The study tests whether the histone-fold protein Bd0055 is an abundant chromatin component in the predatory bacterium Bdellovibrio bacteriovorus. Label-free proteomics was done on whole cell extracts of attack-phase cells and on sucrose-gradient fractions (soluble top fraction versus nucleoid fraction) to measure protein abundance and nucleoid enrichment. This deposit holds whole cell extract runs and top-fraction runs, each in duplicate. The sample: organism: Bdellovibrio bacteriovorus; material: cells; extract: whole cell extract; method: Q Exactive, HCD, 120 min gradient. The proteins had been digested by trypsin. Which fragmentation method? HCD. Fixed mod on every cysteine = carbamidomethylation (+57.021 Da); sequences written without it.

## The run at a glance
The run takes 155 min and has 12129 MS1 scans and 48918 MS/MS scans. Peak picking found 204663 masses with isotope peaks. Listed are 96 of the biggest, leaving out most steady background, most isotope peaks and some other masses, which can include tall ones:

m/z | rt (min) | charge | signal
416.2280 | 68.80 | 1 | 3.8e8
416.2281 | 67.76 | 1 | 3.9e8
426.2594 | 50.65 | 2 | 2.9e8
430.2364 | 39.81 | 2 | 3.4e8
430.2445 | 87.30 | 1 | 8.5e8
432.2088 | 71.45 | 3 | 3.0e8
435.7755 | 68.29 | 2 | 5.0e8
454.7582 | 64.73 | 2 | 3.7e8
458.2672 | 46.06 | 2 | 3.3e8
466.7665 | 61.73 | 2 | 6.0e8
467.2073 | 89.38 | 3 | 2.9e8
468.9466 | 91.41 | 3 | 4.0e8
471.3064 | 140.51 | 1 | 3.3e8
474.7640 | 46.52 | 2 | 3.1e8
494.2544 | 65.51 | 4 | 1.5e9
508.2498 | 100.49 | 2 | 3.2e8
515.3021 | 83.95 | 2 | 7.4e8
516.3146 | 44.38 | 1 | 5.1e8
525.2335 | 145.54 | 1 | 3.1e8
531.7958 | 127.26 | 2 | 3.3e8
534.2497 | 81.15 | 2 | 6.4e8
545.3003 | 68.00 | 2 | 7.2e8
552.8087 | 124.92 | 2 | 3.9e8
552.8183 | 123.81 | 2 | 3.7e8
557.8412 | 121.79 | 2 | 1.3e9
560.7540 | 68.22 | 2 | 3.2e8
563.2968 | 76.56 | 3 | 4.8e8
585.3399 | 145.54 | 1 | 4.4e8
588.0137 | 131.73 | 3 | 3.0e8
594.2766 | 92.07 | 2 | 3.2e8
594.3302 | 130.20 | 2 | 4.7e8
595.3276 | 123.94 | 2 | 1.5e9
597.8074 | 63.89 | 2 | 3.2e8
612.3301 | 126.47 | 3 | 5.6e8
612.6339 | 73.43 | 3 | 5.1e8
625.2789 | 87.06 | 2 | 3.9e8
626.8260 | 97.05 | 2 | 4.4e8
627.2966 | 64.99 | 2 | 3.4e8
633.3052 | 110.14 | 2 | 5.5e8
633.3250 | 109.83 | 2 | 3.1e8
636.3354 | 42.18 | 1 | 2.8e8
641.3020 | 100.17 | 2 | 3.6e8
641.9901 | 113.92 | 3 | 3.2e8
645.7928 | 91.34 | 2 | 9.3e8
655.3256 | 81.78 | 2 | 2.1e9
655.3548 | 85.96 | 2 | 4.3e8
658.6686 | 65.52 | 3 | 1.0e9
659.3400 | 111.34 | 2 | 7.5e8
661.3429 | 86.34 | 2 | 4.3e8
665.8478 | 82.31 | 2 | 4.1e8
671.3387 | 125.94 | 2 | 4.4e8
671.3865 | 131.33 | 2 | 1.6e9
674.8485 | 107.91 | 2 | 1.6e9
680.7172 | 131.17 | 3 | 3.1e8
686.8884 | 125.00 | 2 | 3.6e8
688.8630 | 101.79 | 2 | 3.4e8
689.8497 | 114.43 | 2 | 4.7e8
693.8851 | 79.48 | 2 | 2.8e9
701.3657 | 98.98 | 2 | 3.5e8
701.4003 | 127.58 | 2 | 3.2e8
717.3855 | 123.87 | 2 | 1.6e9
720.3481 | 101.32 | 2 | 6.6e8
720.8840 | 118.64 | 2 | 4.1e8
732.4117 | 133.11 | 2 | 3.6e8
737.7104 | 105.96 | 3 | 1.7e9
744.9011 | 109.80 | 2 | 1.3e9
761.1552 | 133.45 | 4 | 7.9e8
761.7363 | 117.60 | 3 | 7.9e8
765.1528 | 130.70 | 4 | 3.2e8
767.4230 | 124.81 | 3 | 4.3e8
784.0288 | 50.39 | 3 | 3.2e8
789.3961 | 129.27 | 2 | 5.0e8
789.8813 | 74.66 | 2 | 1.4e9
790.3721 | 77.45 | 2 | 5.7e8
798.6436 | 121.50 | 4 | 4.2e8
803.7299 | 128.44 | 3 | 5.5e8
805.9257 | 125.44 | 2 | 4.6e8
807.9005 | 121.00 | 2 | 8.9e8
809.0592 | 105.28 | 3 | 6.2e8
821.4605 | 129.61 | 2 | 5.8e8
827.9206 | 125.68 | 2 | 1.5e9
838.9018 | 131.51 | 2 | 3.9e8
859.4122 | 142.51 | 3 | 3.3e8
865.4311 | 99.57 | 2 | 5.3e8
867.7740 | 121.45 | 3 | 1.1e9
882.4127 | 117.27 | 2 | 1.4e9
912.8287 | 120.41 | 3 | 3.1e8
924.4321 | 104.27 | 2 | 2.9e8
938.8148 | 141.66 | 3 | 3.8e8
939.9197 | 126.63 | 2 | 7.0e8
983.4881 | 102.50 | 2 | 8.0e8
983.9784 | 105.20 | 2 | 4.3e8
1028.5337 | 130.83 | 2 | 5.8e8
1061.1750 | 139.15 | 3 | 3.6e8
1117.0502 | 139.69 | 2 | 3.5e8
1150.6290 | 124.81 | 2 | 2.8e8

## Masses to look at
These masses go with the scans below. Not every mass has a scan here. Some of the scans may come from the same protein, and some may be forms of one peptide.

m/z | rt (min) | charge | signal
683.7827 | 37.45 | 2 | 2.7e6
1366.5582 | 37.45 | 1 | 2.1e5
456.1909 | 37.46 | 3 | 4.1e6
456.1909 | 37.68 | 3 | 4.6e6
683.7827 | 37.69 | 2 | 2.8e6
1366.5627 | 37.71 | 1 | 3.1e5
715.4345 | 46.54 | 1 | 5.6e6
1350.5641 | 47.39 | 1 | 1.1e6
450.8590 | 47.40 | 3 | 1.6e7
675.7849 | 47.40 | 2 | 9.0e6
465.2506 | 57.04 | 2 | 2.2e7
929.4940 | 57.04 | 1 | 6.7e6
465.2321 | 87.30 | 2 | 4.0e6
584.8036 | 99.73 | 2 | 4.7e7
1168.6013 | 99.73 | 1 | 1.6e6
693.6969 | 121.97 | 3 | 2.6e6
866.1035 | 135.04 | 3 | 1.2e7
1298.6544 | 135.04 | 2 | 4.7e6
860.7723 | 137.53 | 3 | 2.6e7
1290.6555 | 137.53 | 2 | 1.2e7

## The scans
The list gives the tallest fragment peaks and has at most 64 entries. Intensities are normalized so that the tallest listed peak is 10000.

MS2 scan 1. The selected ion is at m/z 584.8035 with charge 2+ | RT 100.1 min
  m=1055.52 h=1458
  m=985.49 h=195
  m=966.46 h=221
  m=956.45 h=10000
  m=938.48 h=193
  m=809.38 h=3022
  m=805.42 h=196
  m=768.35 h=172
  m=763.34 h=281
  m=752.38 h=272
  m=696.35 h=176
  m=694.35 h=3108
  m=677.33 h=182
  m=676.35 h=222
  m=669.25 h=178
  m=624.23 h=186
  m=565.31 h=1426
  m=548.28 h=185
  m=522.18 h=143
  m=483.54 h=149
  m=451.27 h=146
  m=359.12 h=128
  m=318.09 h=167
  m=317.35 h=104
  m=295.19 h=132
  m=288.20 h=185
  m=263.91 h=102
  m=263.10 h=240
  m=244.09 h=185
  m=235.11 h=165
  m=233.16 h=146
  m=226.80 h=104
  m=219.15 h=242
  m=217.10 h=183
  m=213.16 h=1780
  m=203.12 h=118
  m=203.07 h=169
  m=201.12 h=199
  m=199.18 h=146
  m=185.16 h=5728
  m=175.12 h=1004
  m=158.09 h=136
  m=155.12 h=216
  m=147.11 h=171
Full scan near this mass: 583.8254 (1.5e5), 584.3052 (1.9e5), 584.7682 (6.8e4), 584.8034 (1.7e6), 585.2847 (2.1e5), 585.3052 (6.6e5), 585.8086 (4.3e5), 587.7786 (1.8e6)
Peak annotations:
m/z 158.09: y1-NH3
m/z 175.12: y1
m/z 185.16: a2
m/z 213.16: b2
m/z 235.11: FD-CO internal
m/z 244.09: EN internal
m/z 263.10: FD internal
m/z 288.20: y2
m/z 359.12: DEN internal
m/z 451.27: y3
m/z 522.18: DENY internal
m/z 548.28: y4-NH3
m/z 565.31: y4
m/z 676.35: y5-H2O
m/z 677.33: y5-NH3
m/z 694.35: y5
m/z 809.38: y6
m/z 956.45: y7
m/z 1055.52: y8
Proposed sequence: IVFDENYIR, very high
From: Cytochrome c oxidase subunit 2 (ctaC, Q6MR15)

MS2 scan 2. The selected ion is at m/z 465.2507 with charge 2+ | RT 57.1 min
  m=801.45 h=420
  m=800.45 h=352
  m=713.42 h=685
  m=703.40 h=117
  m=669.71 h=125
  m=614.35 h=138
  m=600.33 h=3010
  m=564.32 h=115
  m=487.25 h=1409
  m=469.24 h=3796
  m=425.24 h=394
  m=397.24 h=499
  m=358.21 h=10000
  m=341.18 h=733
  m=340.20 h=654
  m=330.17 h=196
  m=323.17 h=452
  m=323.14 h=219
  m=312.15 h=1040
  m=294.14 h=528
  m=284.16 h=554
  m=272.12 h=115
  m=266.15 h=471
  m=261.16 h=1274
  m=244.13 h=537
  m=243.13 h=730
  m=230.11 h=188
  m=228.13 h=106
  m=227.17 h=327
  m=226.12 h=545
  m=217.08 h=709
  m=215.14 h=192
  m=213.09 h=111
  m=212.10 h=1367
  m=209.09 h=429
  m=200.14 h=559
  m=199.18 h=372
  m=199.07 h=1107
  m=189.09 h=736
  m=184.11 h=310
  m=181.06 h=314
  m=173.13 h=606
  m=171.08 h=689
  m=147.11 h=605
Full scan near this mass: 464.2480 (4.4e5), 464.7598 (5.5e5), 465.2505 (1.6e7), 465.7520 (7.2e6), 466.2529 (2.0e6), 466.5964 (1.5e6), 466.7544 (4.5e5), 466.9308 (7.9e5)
Peak annotations:
m/z 147.11: y1
m/z 184.11: PN-CO internal
m/z 189.09: a2
m/z 199.07: b2-H2O
m/z 199.18: IL-CO internal
m/z 212.10: PN internal
m/z 215.14: LE-CO internal
m/z 217.08: b2
m/z 227.17: IL internal
m/z 243.13: LE internal
m/z 244.13: y4(2+)
m/z 261.16: y2
m/z 312.15: b3-H2O
m/z 330.17: b3
m/z 340.20: y3-H2O
m/z 341.18: y3-NH3
m/z 358.21: y3
m/z 425.24: b4-H2O
m/z 469.24: y4-H2O
m/z 487.25: y4
m/z 600.33: y5
m/z 713.42: y6
m/z 800.45: y7
Proposed sequence: ESILEPNK, very high
From: Cytochrome c oxidase subunit 2 (ctaC, Q6MR15)

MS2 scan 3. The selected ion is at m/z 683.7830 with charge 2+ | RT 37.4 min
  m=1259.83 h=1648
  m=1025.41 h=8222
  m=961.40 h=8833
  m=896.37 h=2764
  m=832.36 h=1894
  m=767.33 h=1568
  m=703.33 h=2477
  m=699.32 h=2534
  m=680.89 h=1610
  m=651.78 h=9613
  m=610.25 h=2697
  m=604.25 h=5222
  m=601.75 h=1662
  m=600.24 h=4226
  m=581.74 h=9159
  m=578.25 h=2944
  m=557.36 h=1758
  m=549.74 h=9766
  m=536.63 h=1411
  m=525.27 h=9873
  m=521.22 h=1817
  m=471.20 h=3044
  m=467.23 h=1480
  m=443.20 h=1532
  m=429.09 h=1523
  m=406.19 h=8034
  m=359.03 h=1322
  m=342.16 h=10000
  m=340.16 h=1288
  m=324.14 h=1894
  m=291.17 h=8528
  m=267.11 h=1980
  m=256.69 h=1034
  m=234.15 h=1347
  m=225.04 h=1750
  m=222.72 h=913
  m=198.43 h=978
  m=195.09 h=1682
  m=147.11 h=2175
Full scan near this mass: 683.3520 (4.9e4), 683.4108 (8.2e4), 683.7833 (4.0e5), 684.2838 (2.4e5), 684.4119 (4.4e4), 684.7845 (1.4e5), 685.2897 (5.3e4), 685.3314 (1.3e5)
Peak annotations:
m/z 147.11: y1
m/z 195.09: GH internal
m/z 234.15: y2
m/z 267.11: HE internal
m/z 291.17: y3
m/z 324.14: b3-H2O
m/z 342.16: b3
m/z 406.19: y4
m/z 443.20: a4
m/z 471.20: b4
m/z 521.22: y5
m/z 549.74: y10-CH4SO(2+)
m/z 578.25: y11-CH4SO(2+)
m/z 581.74: y10(2+)
m/z 600.24: b5
m/z 604.25: y6-CH4SO
m/z 610.25: y11(2+)
m/z 651.78: p-CH4SO(2+)
m/z 699.32: b6
m/z 703.33: y7-CH4SO
m/z 767.33: y7
m/z 896.37: y8
m/z 1025.41: y9
Proposed sequence: FGHEEVM(+15.99)DDGSK, very high
From: Cytochrome c oxidase subunit 2 (ctaC, Q6MR15)

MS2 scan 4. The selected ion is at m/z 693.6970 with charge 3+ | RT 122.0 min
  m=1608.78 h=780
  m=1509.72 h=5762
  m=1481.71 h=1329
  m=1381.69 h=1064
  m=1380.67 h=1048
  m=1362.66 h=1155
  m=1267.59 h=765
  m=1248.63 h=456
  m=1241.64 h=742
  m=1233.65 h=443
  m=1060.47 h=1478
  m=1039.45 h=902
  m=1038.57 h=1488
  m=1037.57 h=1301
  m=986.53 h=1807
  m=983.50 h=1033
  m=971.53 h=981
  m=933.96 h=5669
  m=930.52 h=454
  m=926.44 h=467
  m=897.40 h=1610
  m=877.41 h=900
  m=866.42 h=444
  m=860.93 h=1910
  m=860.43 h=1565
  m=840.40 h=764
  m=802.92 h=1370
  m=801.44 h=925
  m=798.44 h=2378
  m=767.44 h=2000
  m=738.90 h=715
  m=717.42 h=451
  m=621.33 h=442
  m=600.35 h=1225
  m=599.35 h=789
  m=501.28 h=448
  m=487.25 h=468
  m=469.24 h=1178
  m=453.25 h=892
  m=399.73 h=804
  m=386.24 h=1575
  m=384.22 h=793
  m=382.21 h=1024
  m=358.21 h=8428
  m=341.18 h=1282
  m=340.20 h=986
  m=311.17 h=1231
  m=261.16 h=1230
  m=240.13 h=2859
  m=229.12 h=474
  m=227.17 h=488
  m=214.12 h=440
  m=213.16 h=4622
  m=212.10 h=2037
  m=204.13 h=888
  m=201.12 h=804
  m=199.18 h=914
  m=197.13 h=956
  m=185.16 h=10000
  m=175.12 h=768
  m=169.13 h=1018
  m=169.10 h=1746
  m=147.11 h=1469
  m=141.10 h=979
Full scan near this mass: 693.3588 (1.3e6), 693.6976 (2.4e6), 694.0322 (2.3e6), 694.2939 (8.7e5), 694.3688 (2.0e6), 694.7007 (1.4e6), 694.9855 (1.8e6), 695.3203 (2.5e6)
Relative to scan 2, this peptide measures about 1149.58 Da heavier. Recurring here: scan 2's y1, y2, y3 and y4.
Peak annotations:
m/z 147.11: y1
m/z 185.16: a2
m/z 199.18: IL-CO internal
m/z 201.12: SI internal
m/z 212.10: PN internal
m/z 213.16: b2
m/z 227.17: IL internal
m/z 261.16: y2
m/z 340.20: y3-H2O
m/z 341.18: y3-NH3
m/z 358.21: y3
m/z 469.24: y4-H2O
m/z 487.25: y4
m/z 802.92: y13(2+)
m/z 860.43: y14(2+)
m/z 860.93: y14(2+) iso1
m/z 933.96: y15(2+)
m/z 983.50: y16(2+)
Proposed sequence: IVFDENYIRESILEPNK, very high
From: Cytochrome c oxidase subunit 2 (ctaC, Q6MR15)

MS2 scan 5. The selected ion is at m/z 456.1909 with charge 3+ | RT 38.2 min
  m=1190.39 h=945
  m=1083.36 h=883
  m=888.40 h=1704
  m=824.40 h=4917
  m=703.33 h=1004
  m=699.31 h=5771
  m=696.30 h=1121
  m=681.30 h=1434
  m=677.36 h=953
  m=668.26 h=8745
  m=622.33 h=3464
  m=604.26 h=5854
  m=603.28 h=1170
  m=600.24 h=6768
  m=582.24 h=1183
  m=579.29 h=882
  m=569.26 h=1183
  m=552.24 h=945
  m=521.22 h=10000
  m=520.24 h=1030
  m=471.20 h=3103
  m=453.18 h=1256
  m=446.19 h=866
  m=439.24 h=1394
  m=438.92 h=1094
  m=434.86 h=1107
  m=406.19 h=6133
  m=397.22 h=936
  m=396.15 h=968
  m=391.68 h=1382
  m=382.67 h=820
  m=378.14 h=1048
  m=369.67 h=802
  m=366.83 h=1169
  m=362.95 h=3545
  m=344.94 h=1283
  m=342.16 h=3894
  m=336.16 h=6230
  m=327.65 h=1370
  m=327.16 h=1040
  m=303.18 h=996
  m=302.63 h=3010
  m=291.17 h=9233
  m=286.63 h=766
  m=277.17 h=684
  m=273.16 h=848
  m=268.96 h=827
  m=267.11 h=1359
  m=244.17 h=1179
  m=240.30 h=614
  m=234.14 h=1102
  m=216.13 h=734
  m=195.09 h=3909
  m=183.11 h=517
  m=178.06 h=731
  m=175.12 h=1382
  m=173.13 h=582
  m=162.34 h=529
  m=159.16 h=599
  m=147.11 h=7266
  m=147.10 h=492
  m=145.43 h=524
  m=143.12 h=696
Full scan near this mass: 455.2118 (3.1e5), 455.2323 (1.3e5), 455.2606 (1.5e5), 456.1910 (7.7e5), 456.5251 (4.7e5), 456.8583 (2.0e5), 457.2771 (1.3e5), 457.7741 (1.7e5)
Same neutral mass as scan 3, at another charge. The peaks in common include that scan's b4, b5, b6, y1, y2, y3, y4 and y5.
Peak annotations:
m/z 147.11: y1
m/z 195.09: y4-NH3(2+)
m/z 216.13: y2-H2O
m/z 234.14: y2
m/z 267.11: HE internal
m/z 273.16: y3-H2O
m/z 291.17: y3
m/z 342.16: b3
m/z 378.14: HEE-H2O internal
m/z 396.15: HEE internal
m/z 406.19: y4
m/z 434.86: p-CH4SO(3+)
m/z 453.18: GHEE internal
m/z 471.20: b4
m/z 521.22: y5
m/z 600.24: b5
m/z 681.30: b6-H2O
m/z 699.31: b6
m/z 703.33: y7-CH4SO
Proposed sequence: FGHEEVM(+15.99)DDGSK, very high
From: Cytochrome c oxidase subunit 2 (ctaC, Q6MR15)

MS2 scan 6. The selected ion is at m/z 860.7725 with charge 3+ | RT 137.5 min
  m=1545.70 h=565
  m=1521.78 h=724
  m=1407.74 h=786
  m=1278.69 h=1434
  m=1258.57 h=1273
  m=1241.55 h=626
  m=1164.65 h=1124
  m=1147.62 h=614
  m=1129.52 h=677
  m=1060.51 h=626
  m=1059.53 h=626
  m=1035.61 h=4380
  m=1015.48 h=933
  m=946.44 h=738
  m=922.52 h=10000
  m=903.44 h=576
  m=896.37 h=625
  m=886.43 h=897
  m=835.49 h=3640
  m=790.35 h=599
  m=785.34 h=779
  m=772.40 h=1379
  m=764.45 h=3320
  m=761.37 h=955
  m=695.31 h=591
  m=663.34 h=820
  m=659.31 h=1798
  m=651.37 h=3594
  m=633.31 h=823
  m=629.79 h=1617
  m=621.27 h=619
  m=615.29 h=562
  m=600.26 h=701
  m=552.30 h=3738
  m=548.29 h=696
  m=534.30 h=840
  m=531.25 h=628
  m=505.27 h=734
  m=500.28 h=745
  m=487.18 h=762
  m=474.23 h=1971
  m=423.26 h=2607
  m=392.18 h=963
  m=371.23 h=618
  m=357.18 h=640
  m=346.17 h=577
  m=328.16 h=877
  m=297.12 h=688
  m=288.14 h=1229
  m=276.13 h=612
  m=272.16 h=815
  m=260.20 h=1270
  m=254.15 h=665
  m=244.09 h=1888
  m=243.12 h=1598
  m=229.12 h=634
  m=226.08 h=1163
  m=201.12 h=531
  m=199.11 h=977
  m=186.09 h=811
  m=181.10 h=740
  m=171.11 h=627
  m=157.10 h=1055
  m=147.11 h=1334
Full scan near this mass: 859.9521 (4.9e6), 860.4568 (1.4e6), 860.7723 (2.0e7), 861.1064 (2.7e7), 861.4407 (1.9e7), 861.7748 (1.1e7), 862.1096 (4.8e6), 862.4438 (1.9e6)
Peak annotations:
m/z 147.11: y1
m/z 157.10: b2
m/z 171.11: PT-CO internal
m/z 181.10: PT-H2O internal
m/z 186.09: QG internal
m/z 199.11: PT internal
m/z 201.12: LS internal
m/z 226.08: NE-H2O internal
m/z 229.12: VE internal
m/z 244.09: NE internal
m/z 254.15: LSA-H2O internal
m/z 260.20: y2
m/z 272.16: LSA internal
m/z 276.13: FQ internal
m/z 288.14: b3
m/z 328.16: PTF-H2O internal
m/z 346.17: PTF internal
m/z 357.18: LNE internal
m/z 371.23: SALV internal
m/z 392.18: VEY internal
m/z 423.26: y3
m/z 474.23: PTFQ internal
m/z 487.18: NENE internal
m/z 505.27: LVEY internal
m/z 531.25: PTFQG internal
m/z 534.30: y4-H2O
m/z 552.30: y4
m/z 615.29: b6-H2O
m/z 633.31: b6
m/z 651.37: y5
m/z 659.31: PTFQGQ internal
m/z 761.37: b7
m/z 764.45: y6
m/z 835.49: y7
m/z 922.52: y8
m/z 946.44: b9
m/z 1035.61: y9
m/z 1059.53: b10
m/z 1147.62: y10-NH3
m/z 1164.65: y10
m/z 1278.69: y11
m/z 1407.74: y12
m/z 1521.78: y13
m/z 1545.70: b14
Proposed sequence: GVMPTFQGQLNENELSALVEYIK, very high
From: Cytochrome c oxidase subunit 2 (ctaC, Q6MR15)

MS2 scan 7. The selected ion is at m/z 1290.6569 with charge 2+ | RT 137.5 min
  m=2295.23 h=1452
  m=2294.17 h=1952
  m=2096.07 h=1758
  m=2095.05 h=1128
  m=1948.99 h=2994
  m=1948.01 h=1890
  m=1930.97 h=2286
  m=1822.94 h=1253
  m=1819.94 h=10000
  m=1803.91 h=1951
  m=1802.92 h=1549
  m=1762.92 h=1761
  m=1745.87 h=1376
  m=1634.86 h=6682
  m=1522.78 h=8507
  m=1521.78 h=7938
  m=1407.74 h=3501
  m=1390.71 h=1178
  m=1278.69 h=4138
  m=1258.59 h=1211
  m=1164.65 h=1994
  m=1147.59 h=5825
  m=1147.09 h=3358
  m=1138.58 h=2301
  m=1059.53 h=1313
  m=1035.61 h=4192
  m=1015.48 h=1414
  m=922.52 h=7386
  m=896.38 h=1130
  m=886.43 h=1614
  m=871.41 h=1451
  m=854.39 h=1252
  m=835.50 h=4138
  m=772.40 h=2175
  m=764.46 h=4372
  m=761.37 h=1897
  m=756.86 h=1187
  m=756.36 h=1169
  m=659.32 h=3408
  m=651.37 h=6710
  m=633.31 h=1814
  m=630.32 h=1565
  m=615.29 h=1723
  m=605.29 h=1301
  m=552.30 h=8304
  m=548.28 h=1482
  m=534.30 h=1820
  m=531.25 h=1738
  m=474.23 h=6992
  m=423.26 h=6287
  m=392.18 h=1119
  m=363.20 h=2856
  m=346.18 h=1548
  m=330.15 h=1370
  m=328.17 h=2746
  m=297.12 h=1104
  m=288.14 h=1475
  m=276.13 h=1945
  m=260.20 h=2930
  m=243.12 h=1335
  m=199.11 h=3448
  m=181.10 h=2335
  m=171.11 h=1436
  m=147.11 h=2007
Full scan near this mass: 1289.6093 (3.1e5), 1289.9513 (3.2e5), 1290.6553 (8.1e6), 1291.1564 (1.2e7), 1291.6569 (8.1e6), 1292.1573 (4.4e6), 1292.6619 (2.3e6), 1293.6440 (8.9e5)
Same neutral mass as scan 6, in a different charge state and at about the same time. Recurring here: that scan's y6, y7, y8, y9, y10, y11, y12 and y13.
Peak annotations:
m/z 147.11: y1
m/z 171.11: PT-CO internal
m/z 181.10: PT-H2O internal
m/z 199.11: PT internal
m/z 260.20: y2
m/z 276.13: FQ internal
m/z 288.14: b3
m/z 328.17: PTF-H2O internal
m/z 330.15: MPT internal
m/z 346.18: PTF internal
m/z 392.18: VEY internal
m/z 423.26: y3
m/z 474.23: PTFQ internal
m/z 531.25: PTFQG internal
m/z 552.30: y4
m/z 615.29: b6-H2O
m/z 633.31: b6
m/z 651.37: y5
m/z 659.32: PTFQGQ internal
m/z 761.37: b7
m/z 764.46: y6
m/z 835.50: y7
m/z 922.52: y8
m/z 1035.61: y9
m/z 1059.53: b10
m/z 1138.58: y20-NH3(2+)
m/z 1147.09: y20(2+)
m/z 1147.59: y20(2+) iso1
m/z 1164.65: y10
m/z 1278.69: y11
m/z 1390.71: y12-NH3
m/z 1407.74: y12
m/z 1521.78: y13
m/z 1522.78: y13 iso1
m/z 1634.86: y14
m/z 1762.92: y15
m/z 1802.92: y16-NH3
m/z 1803.91: y16-NH3 iso1
m/z 1819.94: y16
m/z 1930.97: y17-NH3
m/z 1948.01: y17
Proposed sequence: GVMPTFQGQLNENELSALVEYIK, very high
From: Cytochrome c oxidase subunit 2 (ctaC, Q6MR15)

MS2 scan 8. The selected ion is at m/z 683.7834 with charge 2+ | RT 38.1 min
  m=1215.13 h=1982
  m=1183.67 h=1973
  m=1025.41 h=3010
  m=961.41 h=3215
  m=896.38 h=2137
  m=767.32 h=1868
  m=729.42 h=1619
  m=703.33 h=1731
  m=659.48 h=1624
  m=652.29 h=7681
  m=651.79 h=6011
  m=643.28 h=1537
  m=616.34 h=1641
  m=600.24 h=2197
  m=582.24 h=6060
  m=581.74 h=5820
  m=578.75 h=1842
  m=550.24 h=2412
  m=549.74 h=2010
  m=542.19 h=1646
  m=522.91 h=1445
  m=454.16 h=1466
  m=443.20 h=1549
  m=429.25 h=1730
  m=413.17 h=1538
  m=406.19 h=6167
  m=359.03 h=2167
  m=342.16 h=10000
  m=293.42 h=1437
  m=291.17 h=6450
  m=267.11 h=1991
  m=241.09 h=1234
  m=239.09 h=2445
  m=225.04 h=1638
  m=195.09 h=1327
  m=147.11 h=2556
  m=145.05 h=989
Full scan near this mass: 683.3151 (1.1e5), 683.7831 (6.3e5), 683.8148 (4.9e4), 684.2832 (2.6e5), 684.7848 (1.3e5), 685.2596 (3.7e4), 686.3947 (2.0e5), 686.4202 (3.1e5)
Same precursor as scan 3. The peaks in common include scan 3's b3, b5, y1, y3, y4, y7, y9 and y10(2+).
Peak annotations:
m/z 147.11: y1
m/z 195.09: GH internal
m/z 267.11: HE internal
m/z 291.17: y3
m/z 342.16: b3
m/z 406.19: y4
m/z 549.74: y10-CH4SO(2+)
m/z 550.24: y10-CH4SO(2+) iso1
m/z 581.74: y10(2+)
m/z 582.24: y10(2+) iso1
m/z 600.24: b5
m/z 703.33: y7-CH4SO
m/z 767.32: y7
m/z 961.41: y9-CH4SO
m/z 1025.41: y9
Proposed sequence: FGHEEVM(+15.99)DDGSK, very high
From: Cytochrome c oxidase subunit 2 (ctaC, Q6MR15)

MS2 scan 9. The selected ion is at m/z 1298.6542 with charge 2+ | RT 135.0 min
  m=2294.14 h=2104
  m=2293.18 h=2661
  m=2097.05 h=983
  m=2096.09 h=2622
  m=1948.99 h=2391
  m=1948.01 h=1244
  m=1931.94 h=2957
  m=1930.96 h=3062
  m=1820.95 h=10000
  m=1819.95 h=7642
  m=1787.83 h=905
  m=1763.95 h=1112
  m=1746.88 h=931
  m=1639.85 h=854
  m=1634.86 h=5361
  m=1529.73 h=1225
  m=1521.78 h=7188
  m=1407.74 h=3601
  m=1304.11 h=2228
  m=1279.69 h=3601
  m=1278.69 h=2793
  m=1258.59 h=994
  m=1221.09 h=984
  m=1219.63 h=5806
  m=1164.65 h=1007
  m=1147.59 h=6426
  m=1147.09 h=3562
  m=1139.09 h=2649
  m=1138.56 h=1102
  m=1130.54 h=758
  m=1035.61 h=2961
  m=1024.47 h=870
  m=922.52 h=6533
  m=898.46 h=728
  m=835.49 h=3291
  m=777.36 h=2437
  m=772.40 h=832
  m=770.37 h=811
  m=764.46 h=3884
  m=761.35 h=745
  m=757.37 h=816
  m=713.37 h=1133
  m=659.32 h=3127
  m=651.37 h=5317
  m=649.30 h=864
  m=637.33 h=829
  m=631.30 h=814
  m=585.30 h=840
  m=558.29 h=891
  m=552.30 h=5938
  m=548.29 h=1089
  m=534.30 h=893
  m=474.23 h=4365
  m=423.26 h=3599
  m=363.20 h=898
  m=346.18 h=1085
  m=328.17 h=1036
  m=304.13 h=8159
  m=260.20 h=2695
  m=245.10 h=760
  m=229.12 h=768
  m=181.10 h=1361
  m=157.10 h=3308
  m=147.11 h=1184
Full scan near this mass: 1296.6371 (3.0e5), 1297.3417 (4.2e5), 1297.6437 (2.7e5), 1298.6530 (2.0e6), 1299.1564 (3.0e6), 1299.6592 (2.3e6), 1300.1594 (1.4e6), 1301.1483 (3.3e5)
Relative to scan 7, this peptide measures about 15.99 Da heavier. The peaks in common include that scan's y10, y11, y12, y13, y14, y16, y17 and y20(2+). Moved by the same mass: scan 7's b3 to 304.13, b6 to 649.30, b7 to 777.36.
Peak annotations:
m/z 147.11: y1
m/z 157.10: b2
m/z 229.12: VE internal
m/z 245.10: M(+15.99)P internal
m/z 260.20: y2
m/z 304.13: b3
m/z 328.17: PTF-H2O internal
m/z 346.18: PTF internal
m/z 423.26: y3
m/z 474.23: PTFQ internal
m/z 534.30: y4-H2O
m/z 552.30: y4
m/z 585.30: b6-CH4SO
m/z 631.30: b6-H2O
m/z 649.30: b6
m/z 651.37: y5
m/z 659.32: PTFQGQ internal
m/z 713.37: b7-CH4SO
m/z 764.46: y6
m/z 777.36: b7
m/z 835.49: y7
m/z 922.52: y8
m/z 1035.61: y9
m/z 1138.56: y20-NH3(2+)
m/z 1147.09: y20(2+)
m/z 1147.59: y20(2+) iso1
m/z 1164.65: y10
m/z 1278.69: y11
m/z 1279.69: y11 iso1
m/z 1407.74: y12
m/z 1521.78: y13
m/z 1634.86: y14
m/z 1819.95: y16
m/z 1820.95: y16 iso1
m/z 1930.96: y17-NH3
m/z 1948.01: y17
m/z 2293.18: y20
Proposed sequence: GVM(+15.99)PTFQGQLNENELSALVEYIK, very high
From: Cytochrome c oxidase subunit 2 (ctaC, Q6MR15)

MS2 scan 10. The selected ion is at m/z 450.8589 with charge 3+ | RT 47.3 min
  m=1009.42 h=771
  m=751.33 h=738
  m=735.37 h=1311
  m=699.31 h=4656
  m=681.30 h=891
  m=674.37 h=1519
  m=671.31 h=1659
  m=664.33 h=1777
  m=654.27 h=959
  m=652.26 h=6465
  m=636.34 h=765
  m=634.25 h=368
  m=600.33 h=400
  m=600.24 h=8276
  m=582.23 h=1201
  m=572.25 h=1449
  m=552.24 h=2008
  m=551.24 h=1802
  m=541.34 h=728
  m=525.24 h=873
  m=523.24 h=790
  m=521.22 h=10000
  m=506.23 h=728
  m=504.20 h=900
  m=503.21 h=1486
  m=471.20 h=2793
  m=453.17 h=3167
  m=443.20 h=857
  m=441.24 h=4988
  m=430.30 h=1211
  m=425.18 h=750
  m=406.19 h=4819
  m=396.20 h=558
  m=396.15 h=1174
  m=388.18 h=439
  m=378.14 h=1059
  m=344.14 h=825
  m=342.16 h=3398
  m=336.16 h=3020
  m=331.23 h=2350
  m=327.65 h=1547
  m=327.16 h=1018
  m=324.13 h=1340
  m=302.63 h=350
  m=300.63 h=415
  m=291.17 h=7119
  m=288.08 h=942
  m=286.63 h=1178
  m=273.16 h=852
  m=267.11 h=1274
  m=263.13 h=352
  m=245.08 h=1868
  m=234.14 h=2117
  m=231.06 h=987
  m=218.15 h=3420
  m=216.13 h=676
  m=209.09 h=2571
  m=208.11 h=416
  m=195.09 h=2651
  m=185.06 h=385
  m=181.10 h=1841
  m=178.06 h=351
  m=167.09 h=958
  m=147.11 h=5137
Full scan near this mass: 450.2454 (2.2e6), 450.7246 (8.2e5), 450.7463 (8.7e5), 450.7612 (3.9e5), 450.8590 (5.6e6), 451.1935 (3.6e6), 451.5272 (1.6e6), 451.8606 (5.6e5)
Relative to scan 5, the neutral mass is about 16.00 Da lighter. Shared peaks include scan 5's b4, b5, b6, y1, y2, y3, y4 and y5.
Peak annotations:
m/z 147.11: y1
m/z 195.09: y4-NH3(2+)
m/z 216.13: y2-H2O
m/z 231.06: DD internal
m/z 234.14: y2
m/z 267.11: HE internal
m/z 273.16: y3-H2O
m/z 288.08: DDG internal
m/z 291.17: y3
m/z 300.63: b5(2+)
m/z 324.13: GHE internal
m/z 342.16: b3
m/z 378.14: HEE-H2O internal
m/z 388.18: y4-H2O
m/z 396.15: HEE internal
m/z 406.19: y4
m/z 443.20: a4
m/z 453.17: GHEE internal
m/z 471.20: b4
m/z 503.21: y5-H2O
m/z 521.22: y5
m/z 572.25: a5
m/z 582.23: b5-H2O
m/z 600.24: b5
m/z 634.25: y6-H2O
m/z 652.26: y6
m/z 671.31: a6
m/z 681.30: b6-H2O
m/z 699.31: b6
m/z 751.33: y7
Proposed sequence: FGHEEVMDDGSK, very high
From: Cytochrome c oxidase subunit 2 (ctaC, Q6MR15)

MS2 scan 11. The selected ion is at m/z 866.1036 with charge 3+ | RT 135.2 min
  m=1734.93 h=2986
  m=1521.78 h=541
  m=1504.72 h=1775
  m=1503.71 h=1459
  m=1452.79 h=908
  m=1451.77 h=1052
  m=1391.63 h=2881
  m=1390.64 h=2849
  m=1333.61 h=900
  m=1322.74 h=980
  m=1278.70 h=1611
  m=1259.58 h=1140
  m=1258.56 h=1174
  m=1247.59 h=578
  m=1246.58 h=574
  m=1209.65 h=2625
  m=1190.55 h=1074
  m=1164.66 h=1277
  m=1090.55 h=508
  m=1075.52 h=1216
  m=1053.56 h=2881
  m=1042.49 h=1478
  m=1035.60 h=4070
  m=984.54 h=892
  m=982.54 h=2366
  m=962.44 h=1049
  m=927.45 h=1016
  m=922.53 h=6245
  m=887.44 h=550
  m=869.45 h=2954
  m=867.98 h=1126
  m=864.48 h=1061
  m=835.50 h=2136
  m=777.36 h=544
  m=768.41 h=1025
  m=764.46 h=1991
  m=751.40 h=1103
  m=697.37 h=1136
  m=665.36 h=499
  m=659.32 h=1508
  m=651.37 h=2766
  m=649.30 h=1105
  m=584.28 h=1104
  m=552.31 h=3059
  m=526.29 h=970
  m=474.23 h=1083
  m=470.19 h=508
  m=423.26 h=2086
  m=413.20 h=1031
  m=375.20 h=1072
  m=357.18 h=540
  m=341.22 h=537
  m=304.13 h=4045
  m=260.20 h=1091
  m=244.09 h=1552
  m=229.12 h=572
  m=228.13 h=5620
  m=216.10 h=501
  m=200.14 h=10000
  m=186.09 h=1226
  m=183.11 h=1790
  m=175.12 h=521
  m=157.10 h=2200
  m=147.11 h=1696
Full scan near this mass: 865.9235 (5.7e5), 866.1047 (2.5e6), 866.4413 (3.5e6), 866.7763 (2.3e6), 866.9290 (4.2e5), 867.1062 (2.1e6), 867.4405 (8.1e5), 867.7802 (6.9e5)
The same neutral mass as scan 9, in a different charge state and at about the same time. Shared peaks include scan 9's y5, y6, y7, y8, y9, y10, y11 and y13.
Peak annotations:
m/z 147.11: y1
m/z 157.10: b2
m/z 260.20: y2
m/z 304.13: b3
m/z 357.18: LNE internal
m/z 423.26: y3
m/z 474.23: PTFQ internal
m/z 552.31: y4
m/z 649.30: b6
m/z 651.37: y5
m/z 659.32: PTFQGQ internal
m/z 764.46: y6
m/z 777.36: b7
m/z 835.50: y7
m/z 922.53: y8
m/z 962.44: b9
m/z 1035.60: y9
m/z 1075.52: b10
m/z 1164.66: y10
m/z 1278.70: y11
m/z 1521.78: y13
Proposed sequence: GVM(+15.99)PTFQGQLNENELSALVEYIK, very high
From: Cytochrome c oxidase subunit 2 (ctaC, Q6MR15)

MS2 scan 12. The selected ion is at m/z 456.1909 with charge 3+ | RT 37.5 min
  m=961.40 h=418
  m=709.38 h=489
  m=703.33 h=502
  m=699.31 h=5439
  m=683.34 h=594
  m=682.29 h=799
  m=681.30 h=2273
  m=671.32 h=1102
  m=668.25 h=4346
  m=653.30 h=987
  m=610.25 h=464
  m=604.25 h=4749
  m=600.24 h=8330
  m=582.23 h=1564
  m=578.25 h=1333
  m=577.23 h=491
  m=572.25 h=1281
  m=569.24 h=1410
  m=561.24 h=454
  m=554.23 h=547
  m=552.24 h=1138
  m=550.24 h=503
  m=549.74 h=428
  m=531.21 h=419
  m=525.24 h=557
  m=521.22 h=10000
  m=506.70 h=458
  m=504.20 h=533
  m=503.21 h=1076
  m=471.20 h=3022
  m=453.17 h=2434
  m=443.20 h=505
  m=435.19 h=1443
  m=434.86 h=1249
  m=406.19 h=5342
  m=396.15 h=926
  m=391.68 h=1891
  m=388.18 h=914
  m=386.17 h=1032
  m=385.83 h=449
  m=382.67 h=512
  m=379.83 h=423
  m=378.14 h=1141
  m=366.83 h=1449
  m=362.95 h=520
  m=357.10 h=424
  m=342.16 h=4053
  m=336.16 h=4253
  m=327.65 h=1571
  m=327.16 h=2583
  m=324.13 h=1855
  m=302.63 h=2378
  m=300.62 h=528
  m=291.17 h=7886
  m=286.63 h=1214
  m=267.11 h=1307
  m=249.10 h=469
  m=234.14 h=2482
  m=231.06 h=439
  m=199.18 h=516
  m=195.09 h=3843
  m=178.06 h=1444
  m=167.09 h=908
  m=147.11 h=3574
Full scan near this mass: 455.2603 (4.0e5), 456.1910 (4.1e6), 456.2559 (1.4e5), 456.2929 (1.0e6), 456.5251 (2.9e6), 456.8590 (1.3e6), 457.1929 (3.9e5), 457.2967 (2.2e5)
Same precursor as scan 5. The peaks in common include scan 5's b4, b5, b6, y1, y2, y3, y4 and y5.
Peak annotations:
m/z 147.11: y1
m/z 195.09: y4-NH3(2+)
m/z 231.06: DD internal
m/z 234.14: y2
m/z 249.10: HE-H2O internal
m/z 267.11: HE internal
m/z 291.17: y3
m/z 300.62: b5(2+)
m/z 342.16: b3
m/z 378.14: HEE-H2O internal
m/z 388.18: y4-H2O
m/z 396.15: HEE internal
m/z 406.19: y4
m/z 434.86: p-CH4SO(3+)
m/z 435.19: p-CH4SO(3+) iso1
m/z 443.20: a4
m/z 453.17: GHEE internal
m/z 471.20: b4
m/z 503.21: y5-H2O
m/z 504.20: y5-NH3
m/z 521.22: y5
m/z 572.25: a5
m/z 578.25: y11-CH4SO(2+)
m/z 582.23: b5-H2O
m/z 600.24: b5
m/z 604.25: y6-CH4SO
m/z 610.25: y11(2+)
m/z 668.25: y6
m/z 671.32: a6
m/z 681.30: b6-H2O
m/z 699.31: b6
m/z 703.33: y7-CH4SO
Proposed sequence: FGHEEVM(+15.99)DDGSK, very high
From: Cytochrome c oxidase subunit 2 (ctaC, Q6MR15)

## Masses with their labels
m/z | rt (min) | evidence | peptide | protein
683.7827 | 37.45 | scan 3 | FGHEEVM(+15.99)DDGSK | ctaC
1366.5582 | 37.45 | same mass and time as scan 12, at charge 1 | FGHEEVM(+15.99)DDGSK | ctaC
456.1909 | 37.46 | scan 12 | FGHEEVM(+15.99)DDGSK | ctaC
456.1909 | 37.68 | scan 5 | FGHEEVM(+15.99)DDGSK | ctaC
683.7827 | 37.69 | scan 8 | FGHEEVM(+15.99)DDGSK | ctaC
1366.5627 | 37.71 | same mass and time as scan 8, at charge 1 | FGHEEVM(+15.99)DDGSK | ctaC
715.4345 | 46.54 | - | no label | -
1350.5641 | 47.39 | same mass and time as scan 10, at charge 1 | FGHEEVMDDGSK | ctaC
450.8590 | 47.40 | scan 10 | FGHEEVMDDGSK | ctaC
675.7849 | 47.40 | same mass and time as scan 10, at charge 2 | FGHEEVMDDGSK | ctaC
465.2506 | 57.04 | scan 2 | ESILEPNK | ctaC
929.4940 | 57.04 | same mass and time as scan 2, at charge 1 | ESILEPNK | ctaC
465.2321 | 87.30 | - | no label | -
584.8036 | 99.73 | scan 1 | IVFDENYIR | ctaC
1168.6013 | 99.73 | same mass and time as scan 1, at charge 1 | IVFDENYIR | ctaC
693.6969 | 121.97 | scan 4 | IVFDENYIRESILEPNK | ctaC
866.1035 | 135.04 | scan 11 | GVM(+15.99)PTFQGQLNENELSALVEYIK | ctaC
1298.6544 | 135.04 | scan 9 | GVM(+15.99)PTFQGQLNENELSALVEYIK | ctaC
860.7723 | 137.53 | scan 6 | GVMPTFQGQLNENELSALVEYIK | ctaC
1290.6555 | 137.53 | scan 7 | GVMPTFQGQLNENELSALVEYIK | ctaC

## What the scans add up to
- Scans 1, 2, 3, 4, 5, 6, 7, 8, 9, 10, 11 and 12: 5 peptides of Cytochrome c oxidase subunit 2 (ctaC, Q6MR15). These scans cover residues 256-284 and 293-315 of its 318 residues.